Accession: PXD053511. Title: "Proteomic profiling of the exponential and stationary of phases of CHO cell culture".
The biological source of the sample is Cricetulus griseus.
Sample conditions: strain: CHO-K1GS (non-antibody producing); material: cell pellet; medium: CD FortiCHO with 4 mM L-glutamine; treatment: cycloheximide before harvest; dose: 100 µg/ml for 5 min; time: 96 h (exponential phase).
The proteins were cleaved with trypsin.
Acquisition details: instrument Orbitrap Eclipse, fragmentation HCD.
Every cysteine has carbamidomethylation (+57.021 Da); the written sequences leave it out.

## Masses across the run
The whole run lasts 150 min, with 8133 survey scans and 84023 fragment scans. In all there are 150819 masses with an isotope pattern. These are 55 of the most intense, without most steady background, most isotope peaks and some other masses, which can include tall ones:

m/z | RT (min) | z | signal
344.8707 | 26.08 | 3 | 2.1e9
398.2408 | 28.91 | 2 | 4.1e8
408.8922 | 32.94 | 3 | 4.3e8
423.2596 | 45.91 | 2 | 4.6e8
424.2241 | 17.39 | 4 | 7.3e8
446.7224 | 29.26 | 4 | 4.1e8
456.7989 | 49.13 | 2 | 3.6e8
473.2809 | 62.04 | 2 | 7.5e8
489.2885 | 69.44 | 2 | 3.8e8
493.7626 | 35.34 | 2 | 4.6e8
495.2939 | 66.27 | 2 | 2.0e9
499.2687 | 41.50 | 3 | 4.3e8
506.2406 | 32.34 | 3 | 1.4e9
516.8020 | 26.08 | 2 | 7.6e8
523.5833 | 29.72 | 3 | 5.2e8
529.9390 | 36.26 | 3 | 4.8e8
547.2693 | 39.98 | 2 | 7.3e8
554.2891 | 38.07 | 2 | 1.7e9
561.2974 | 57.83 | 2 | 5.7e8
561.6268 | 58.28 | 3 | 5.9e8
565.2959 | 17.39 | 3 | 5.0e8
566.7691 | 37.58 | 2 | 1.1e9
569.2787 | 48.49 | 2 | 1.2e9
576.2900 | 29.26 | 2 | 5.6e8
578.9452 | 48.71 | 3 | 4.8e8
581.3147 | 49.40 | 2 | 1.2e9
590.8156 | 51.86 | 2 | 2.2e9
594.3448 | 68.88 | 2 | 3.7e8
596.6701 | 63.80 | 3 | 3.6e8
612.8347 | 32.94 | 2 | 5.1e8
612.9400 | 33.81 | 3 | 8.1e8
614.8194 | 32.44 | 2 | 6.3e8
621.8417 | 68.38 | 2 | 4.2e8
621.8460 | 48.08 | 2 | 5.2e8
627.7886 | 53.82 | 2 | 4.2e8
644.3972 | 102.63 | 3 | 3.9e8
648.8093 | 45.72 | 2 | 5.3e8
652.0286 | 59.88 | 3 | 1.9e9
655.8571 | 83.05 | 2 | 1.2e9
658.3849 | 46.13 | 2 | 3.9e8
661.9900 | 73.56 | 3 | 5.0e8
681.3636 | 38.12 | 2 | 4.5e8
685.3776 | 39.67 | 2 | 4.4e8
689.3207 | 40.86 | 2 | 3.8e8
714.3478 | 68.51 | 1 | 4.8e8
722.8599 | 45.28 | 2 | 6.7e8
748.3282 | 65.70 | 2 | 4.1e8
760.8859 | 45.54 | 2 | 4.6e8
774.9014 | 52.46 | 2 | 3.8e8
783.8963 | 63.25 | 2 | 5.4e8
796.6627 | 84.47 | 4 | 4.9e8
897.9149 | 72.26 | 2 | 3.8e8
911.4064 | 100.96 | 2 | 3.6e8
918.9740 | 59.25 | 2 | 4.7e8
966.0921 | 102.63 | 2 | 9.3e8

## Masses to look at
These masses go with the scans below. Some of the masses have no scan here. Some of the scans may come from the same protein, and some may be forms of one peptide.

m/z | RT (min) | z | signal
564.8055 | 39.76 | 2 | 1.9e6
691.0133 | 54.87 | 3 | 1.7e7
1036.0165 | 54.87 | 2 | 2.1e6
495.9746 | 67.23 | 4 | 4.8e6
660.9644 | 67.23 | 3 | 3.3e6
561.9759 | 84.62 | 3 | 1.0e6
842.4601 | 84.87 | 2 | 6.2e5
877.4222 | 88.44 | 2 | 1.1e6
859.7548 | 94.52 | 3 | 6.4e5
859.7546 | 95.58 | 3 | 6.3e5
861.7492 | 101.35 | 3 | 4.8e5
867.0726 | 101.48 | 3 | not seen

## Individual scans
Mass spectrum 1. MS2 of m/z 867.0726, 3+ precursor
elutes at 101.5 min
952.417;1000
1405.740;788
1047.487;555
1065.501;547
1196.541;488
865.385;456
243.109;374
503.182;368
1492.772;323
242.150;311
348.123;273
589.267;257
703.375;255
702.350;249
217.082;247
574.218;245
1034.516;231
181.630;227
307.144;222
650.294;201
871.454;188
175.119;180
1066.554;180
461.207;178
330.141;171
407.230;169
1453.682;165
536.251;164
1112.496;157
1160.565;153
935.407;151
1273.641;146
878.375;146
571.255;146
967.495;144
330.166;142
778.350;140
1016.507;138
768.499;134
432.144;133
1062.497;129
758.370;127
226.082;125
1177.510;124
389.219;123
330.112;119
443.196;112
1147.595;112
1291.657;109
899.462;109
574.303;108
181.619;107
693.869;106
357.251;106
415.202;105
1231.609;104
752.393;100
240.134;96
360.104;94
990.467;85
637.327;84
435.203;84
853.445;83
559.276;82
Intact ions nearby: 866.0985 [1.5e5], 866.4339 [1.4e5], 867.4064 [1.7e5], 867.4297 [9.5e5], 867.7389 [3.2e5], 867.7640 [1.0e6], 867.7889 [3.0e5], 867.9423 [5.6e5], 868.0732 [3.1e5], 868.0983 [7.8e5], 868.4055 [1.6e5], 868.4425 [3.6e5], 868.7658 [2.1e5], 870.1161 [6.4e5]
Best match: VYCENQPMLPIGLSDIPGEAMVK with a potassium ion in place of a proton (+37.956 Da) (unlocalised)
P(correct): 0.40
Also possible: GSACGSRAPSEYSSHLNSSSRASSR selected as M+1 (0.10)
The fragments do not clearly separate these candidates.
Source protein: Casein kinase II subunit beta (Csnk2b, G3HZG2), if the peptide is right
Assignments, assuming the first:
y18++: 967.495

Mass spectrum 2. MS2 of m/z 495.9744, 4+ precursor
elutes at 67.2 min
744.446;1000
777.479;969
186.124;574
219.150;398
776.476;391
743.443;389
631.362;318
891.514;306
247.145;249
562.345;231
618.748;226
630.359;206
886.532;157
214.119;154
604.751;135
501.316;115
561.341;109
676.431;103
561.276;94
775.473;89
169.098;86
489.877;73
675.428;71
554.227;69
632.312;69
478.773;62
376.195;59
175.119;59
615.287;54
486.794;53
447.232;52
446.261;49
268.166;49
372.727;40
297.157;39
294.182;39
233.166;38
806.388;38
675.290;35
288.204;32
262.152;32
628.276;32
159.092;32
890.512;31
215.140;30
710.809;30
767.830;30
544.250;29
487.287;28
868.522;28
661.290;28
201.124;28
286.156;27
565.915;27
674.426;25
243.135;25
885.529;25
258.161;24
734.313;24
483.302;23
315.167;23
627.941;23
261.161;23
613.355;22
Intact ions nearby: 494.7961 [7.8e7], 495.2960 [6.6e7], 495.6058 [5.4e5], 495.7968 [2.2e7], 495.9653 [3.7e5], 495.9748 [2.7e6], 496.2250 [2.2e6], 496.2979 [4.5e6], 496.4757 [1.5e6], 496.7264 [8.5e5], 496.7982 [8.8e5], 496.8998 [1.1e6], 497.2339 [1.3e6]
Best match: VWLDPNETNEIANANSR + a calcium ion in place of two protons (+37.947 Da) (site open)
P(correct): 0.40
Source protein: Ribosomal protein L19 (Rpl19, A0A8C2LN94), if the peptide is right
Assignments:
W immonium: 159.092
y1+: 175.119
a2+: 258.161
y2+: 262.152
b2+: 286.156
y3+: 376.195
y4+: 447.232
y5-NH3+: 544.250
y5+: 561.276
y6-NH3+: 615.287
y6+: 632.312
y13++: 734.313

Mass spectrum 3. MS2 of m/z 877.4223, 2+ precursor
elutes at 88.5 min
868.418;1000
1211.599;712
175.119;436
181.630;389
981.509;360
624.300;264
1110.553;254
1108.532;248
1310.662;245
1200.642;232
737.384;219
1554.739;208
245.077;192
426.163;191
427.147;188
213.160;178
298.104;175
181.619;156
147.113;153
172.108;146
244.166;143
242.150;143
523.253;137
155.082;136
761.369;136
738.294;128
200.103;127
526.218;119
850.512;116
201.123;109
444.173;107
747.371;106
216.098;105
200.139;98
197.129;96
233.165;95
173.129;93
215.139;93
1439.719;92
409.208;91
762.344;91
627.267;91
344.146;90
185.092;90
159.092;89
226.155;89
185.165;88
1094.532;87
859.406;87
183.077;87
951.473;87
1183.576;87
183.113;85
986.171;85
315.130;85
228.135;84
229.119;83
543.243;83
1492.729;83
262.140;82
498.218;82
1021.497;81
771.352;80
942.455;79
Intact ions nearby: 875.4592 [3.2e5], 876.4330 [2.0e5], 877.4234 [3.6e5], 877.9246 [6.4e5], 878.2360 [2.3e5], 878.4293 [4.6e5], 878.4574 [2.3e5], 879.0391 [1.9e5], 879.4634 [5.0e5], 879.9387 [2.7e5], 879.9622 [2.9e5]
Best match: QADEVTEIMLTNFDK
P(correct): 0.99
Source protein: Vesicle-associated membrane protein 5 (Vamp5, A0A8C2M9A1)
Assignments:
y1+: 147.113
a2+: 172.108
internal-VT-CO: 173.129
b2-NH3+: 183.077
internal-VT-H2O: 183.113
internal-LT-H2O: 197.129
b2+: 200.103
internal-VT: 201.123
internal-LT: 215.139
internal-TN: 216.098
internal-EV: 229.119
internal-DE: 245.077
y2+: 262.140
b3-NH3+: 298.104
b3+: 315.130
internal-DEV: 344.146
y3+: 409.208
b4-H2O+: 426.163
b4-NH3+: 427.147
b4+: 444.173
y4+: 523.253
b5-NH3+: 526.218
b5+: 543.243
y5+: 624.300
b6-NH3+: 627.267
y6+: 737.384
y7+: 868.418
y8+: 981.509
y9+: 1110.553
y10+: 1211.599
y11+: 1310.662
y12+: 1439.719
y13+: 1554.739

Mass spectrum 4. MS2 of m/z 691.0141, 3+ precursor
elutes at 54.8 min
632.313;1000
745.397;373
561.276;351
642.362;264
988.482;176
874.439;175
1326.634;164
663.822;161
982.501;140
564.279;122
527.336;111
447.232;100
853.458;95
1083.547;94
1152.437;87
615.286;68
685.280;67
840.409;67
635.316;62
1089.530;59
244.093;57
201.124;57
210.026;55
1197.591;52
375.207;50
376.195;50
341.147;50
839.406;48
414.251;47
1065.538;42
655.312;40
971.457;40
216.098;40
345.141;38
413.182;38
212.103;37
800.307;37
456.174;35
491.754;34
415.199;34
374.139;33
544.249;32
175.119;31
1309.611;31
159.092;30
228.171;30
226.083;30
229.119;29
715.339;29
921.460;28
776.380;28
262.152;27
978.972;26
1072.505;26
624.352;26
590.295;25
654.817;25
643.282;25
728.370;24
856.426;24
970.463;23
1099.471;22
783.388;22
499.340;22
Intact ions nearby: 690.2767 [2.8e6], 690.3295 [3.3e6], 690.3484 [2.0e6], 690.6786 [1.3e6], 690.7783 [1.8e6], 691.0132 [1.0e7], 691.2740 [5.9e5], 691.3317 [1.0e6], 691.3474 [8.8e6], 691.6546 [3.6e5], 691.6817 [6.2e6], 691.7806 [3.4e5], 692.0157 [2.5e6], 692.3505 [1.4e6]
Best match: KVWLDPNETNEIANANSR
P(correct): 0.99
Source protein: Ribosomal protein L19 (Rpl19, A0A8C2LN94)
Assignments:
W immonium: 159.092
y1+: 175.119
internal-LD-CO: 201.124
internal-PN: 212.103
internal-TN: 216.098
internal-NE-H2O: 226.083
b2+: 228.171
internal-LD: 229.119
internal-NE: 244.093
y2+: 262.152
internal-PNE: 341.147
internal-NET: 345.141
y3+: 376.195
b3+: 414.251
internal-WLD: 415.199
y4+: 447.232
internal-DPNE: 456.174
b8++: 491.754
a4+: 499.340
b4+: 527.336
y5-NH3+: 544.249
y5+: 561.276
b10-H2O++: 590.295
y6-NH3+: 615.286
b5-H2O+: 624.352
y6+: 632.313
b5+: 642.362
b11-H2O++: 654.817
b11-NH3++: 655.312
b11++: 663.822
internal-PNETNE: 685.280
y13++: 715.339
y7-NH3+: 728.370
y7+: 745.397
b7+: 853.458
y8-H2O+: 856.426
y8+: 874.439
y9-H2O+: 970.463
y9-NH3+: 971.457
b8+: 982.501
y9+: 988.482
b9-H2O+: 1065.538
y10-NH3+: 1072.505
b9+: 1083.547
y10+: 1089.530
b10+: 1197.591
b11-NH3+: 1309.611
b11+: 1326.634

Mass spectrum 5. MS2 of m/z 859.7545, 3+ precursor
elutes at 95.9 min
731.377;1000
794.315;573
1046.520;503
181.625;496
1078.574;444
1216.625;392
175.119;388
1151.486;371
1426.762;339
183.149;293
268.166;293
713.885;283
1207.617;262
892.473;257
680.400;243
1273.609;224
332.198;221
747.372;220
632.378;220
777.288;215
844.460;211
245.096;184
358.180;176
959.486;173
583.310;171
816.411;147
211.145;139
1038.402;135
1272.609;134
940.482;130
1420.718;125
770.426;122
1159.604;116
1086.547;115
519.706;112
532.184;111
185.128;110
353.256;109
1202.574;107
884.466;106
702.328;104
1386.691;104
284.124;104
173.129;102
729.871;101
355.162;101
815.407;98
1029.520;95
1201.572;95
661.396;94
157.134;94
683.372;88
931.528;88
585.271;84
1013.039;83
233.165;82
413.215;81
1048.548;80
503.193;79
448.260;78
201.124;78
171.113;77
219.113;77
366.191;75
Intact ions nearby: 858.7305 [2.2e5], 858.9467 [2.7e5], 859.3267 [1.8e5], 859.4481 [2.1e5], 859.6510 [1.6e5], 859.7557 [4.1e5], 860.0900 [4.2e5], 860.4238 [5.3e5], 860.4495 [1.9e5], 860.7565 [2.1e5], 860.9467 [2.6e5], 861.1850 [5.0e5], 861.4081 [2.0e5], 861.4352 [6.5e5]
Best match: VYCENQPM(ox)LPIGLSDIPGEAMVK
P(correct): 0.90
Source protein: Casein kinase II subunit beta (Csnk2b, G3HZG2)
Assignments:
internal-IG: 171.113
internal-LS-CO: 173.129
internal-LP-CO: 183.149
internal-LS: 201.124
internal-LP: 211.145
internal-PM(ox): 245.096
internal-PIG: 268.166
internal-PGE: 284.124
internal-PGEA: 355.162
internal-PM(ox)L: 358.180
y7++: 366.191
y4+: 448.260
internal-CENQ: 532.184
internal-PIGLSD: 583.310
internal-PGEAMV: 585.271
y14++: 713.885
y7+: 731.377
y15++: 770.426
b6-NH3+: 777.288
b6+: 794.315
y8+: 844.460
y17++: 892.473
y9+: 959.486
b8+: 1038.402
y10+: 1046.520
b9+: 1151.486
y11+: 1159.604
y12+: 1216.625
y14+: 1426.762

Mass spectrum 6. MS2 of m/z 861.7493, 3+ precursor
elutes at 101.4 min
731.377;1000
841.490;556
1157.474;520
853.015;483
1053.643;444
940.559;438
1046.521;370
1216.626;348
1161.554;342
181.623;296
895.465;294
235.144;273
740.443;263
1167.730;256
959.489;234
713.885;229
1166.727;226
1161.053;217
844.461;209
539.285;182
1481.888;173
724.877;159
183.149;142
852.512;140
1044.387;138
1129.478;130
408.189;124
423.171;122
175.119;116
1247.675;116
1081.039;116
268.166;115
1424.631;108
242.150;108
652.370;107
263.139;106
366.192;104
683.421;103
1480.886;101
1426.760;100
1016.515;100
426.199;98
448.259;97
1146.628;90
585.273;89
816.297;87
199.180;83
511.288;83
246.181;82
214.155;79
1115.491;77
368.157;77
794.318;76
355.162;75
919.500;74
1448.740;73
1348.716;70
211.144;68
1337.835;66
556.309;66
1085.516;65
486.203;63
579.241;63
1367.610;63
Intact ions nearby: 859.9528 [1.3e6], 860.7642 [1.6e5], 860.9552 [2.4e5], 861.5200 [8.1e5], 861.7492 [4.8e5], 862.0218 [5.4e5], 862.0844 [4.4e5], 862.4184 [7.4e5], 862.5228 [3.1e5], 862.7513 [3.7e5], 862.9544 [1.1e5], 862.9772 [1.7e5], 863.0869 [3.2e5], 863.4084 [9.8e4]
Best match: no confident match

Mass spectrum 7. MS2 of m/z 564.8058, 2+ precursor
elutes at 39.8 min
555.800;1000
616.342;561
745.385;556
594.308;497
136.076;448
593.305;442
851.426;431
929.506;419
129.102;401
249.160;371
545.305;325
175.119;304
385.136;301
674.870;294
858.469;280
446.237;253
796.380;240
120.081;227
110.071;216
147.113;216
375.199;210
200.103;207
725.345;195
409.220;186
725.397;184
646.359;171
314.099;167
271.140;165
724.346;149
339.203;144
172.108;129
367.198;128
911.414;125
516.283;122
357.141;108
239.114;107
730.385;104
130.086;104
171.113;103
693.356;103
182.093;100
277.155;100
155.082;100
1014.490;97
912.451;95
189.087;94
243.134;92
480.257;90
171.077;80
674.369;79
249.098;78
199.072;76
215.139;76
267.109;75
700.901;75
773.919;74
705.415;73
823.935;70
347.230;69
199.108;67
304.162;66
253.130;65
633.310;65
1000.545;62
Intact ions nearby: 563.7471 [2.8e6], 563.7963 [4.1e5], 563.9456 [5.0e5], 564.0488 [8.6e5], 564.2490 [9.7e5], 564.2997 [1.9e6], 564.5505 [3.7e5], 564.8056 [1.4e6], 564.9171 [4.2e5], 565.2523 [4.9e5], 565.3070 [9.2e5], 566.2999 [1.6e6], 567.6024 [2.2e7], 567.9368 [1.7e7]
Best match: QAALEAGLAER
P(correct): 0.99
Source protein: Valine--tRNA ligase, mitochondrial (Vars2, G3HQP2)
Assignments:
a2+: 172.108
y1+: 175.119
b2-H2O+: 182.093
b2+: 200.103
b3-H2O+: 253.130
b3+: 271.140
y2+: 304.162
b4-NH3+: 367.198
y3+: 375.199
y5+: 545.305
precursor-H2O++: 555.800
y6+: 616.342
y7+: 745.385
y8+: 858.469
y9+: 929.506
y10+: 1000.545

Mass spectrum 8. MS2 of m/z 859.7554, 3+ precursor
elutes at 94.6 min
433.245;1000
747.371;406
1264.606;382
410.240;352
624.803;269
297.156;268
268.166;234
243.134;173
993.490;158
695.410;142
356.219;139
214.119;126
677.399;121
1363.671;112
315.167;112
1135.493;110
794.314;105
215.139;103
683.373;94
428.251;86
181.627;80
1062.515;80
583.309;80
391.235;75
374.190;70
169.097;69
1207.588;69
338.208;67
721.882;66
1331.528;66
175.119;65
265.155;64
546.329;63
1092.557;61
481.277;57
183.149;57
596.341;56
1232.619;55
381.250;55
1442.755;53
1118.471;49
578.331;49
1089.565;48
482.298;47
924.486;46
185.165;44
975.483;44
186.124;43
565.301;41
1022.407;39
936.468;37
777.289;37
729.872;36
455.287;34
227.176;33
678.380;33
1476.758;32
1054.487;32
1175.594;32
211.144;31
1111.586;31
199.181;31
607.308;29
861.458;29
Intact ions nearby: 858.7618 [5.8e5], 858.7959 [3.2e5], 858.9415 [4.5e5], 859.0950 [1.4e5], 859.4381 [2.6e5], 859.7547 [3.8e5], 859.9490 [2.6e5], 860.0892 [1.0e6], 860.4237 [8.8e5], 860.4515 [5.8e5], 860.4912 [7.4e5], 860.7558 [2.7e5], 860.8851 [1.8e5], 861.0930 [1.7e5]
Best match: VYCENQPMLPIGLSDIPGEAM(ox)VK
P(correct): 0.90
Source protein: Casein kinase II subunit beta (Csnk2b, G3HZG2)
Assignments:
internal-PIG: 268.166
y7++: 374.190
internal-LPIG: 381.250
internal-PIGLSD: 583.309
y7-CH4SO+: 683.373
y14++: 721.882
y7+: 747.371
b6-NH3+: 777.289
b6+: 794.314
y9+: 975.483
b8+: 1022.407
y10+: 1062.515
b9-NH3+: 1118.471
b9+: 1135.493
y11+: 1175.594
y12+: 1232.619
y14+: 1442.755
Likely also present: EILVGDVGDTITDPFK (2+), giving b2+ 243.134, b3+ 356.219, y3+ 391.235, b4+ 455.287, y5+ 607.308, y8+ 936.468, y9+ 993.490, y10+ 1092.557, y11+ 1207.588, y12+ 1264.606, y13+ 1363.671, y14+ 1476.758

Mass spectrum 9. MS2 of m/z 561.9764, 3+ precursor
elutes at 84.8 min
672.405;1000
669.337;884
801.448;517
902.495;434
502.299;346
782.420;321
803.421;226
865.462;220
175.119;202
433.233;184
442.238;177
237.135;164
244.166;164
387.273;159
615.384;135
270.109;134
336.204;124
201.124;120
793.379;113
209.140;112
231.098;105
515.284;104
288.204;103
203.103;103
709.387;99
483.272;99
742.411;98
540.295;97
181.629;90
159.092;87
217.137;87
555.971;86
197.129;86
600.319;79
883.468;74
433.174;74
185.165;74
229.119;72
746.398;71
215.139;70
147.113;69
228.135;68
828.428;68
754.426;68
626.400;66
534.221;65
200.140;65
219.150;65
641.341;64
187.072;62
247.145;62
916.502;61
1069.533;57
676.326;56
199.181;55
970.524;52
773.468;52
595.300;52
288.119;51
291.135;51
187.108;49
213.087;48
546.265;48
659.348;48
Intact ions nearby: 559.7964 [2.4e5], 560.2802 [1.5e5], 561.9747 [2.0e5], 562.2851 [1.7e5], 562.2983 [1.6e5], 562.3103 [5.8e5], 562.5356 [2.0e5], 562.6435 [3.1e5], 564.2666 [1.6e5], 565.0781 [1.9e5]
Best match: HVVFGEITEGLDVLR
P(correct): 0.99
Source protein: Peptidyl-prolyl cis-trans isomerase E (Ppie, G3HN81)
Assignments:
y1+: 175.119
internal-GE: 187.072
internal-IT-H2O: 197.129
internal-LD-CO: 201.124
internal-TE-CO: 203.103
a2+: 209.140
internal-TE-H2O: 213.087
internal-IT: 215.139
internal-VF-CO: 219.150
internal-LD: 229.119
internal-TE: 231.098
b2+: 237.135
internal-VF: 247.145
internal-TEG-H2O: 270.109
internal-TEG: 288.119
y2+: 288.204
b3+: 336.204
y3+: 387.273
b8-H2O++: 433.233
b8++: 442.238
b4+: 483.272
y4+: 502.299
b5+: 540.295
precursor-H2O+++: 555.971
y5+: 615.384
a6+: 641.341
b6+: 669.337
y6+: 672.405
b14-H2O++: 746.398
a7+: 754.426
b7+: 782.420
y7+: 801.448
b8-H2O+: 865.462
b8+: 883.468
y8+: 902.495
b10+: 1069.533

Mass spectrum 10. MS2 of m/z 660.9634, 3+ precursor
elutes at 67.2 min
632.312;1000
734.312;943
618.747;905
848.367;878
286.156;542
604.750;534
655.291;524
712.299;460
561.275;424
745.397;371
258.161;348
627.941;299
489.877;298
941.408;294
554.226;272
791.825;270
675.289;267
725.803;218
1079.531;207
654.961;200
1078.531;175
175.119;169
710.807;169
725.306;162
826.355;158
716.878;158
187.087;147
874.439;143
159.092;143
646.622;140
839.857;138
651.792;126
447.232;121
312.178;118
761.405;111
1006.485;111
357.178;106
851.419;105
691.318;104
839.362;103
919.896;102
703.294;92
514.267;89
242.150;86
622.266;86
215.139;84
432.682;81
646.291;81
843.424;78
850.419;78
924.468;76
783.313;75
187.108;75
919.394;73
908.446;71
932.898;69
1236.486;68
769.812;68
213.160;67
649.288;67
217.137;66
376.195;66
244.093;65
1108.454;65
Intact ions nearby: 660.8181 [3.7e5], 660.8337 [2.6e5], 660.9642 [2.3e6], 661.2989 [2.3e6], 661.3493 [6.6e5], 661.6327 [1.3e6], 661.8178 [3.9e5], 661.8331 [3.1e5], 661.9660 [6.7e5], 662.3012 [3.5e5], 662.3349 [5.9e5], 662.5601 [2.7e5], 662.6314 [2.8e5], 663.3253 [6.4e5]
Relative to scan 4, the neutral mass is about 90.15 Da lighter. The peaks in common include scan 4's y1+, y3+, y4+, y5+, y6+, y7+ and y8+. Moved by the same mass: scan 4's b11+ to 1236.486 (b10+ here).
Best match: VWLDPNETNEIANANSR + a calcium ion in place of two protons (+37.947 Da) (site open)
P(correct): 0.90
Source protein: Ribosomal protein L19 (Rpl19, A0A8C2LN94)
Assignments:
W immonium: 159.092
y1+: 175.119
internal-NE: 244.093
a2+: 258.161
b2+: 286.156
internal-NEI: 357.178
y3+: 376.195
y4+: 447.232
b4+: 514.267
y5+: 561.275
y16+++: 627.941
y6+: 632.312
precursor-H2O+++: 654.961
precursor-NH3+++: 655.291
y13-H2O++: 725.306
y13-NH3++: 725.803
y13++: 734.312
y7+: 745.397
y14-NH3++: 783.313
y14++: 791.825
y15-H2O++: 839.362
y15-NH3++: 839.857
y15++: 848.367
y8+: 874.439
y16-NH3++: 932.898
y16++: 941.408
b10+: 1236.486

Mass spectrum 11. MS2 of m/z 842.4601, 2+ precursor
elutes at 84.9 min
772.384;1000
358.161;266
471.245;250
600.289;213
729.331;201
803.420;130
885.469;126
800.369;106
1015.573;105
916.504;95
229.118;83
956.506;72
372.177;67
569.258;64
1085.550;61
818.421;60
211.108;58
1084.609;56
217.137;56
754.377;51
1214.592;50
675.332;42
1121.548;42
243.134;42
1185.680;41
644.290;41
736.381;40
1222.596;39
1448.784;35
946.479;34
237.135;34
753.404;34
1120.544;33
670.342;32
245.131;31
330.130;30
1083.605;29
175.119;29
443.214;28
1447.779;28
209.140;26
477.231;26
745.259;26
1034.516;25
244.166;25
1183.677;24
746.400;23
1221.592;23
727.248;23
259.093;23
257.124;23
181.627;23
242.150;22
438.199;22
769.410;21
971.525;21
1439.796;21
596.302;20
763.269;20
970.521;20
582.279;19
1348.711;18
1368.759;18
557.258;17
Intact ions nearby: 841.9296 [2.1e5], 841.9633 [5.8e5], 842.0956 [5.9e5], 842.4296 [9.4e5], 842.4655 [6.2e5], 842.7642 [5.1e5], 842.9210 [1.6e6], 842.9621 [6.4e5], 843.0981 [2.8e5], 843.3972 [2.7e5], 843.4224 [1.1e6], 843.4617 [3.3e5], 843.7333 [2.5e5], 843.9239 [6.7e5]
Best match: HVVFGEITEGLDVLR
P(correct): 0.90
Source protein: Peptidyl-prolyl cis-trans isomerase E (Ppie, G3HN81)
Assignments:
y1+: 175.119
a2+: 209.140
b2+: 237.135
b14-H2O++: 746.400
y8-NH3+: 885.469
y9+: 1015.573
y12+: 1348.711
y13+: 1447.779
y13+ iso1: 1448.784
Likely also present: QLLHNFPPDQLTSSGAPFWSGPK (3+), giving b2+ 242.150, y2+ 244.166, b6+ 753.404, y7+ 818.421, y9+ 946.479, y11+ 1120.544, y12+ 1221.592

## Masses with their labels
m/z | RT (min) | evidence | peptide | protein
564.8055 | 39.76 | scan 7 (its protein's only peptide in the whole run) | QAALEAGLAER | Vars2 (rests on one peptide)
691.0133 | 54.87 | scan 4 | KVWLDPNETNEIANANSR | Rpl19
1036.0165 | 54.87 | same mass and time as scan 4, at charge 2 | KVWLDPNETNEIANANSR | Rpl19
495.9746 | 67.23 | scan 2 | VWLDPNETNEIANANSR and a calcium ion in place of two protons (+37.947 Da), position not fixed by the fragments (only a guess) | Rpl19, if the peptide is right
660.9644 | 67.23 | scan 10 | VWLDPNETNEIANANSR + a calcium ion in place of two protons (+37.947 Da) (site open) | Rpl19
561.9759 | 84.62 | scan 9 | HVVFGEITEGLDVLR | Ppie
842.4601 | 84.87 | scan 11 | HVVFGEITEGLDVLR | Ppie
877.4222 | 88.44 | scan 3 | QADEVTEIMLTNFDK | Vamp5
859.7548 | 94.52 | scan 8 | VYCENQPMLPIGLSDIPGEAM(ox)VK | Csnk2b
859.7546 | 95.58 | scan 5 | VYCENQPM(ox)LPIGLSDIPGEAMVK | Csnk2b
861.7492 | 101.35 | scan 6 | unknown | -
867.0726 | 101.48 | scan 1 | VYCENQPMLPIGLSDIPGEAMVK with a potassium ion in place of a proton (+37.956 Da) (unlocalised) (only a guess) | Csnk2b, if the peptide is right

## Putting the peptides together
- Scans 4 and 10: 2 peptides of Ribosomal protein L19 (Rpl19, A0A8C2LN94). These scans cover residues 21-38 of its 196 residues. Scan 2 may belong here too.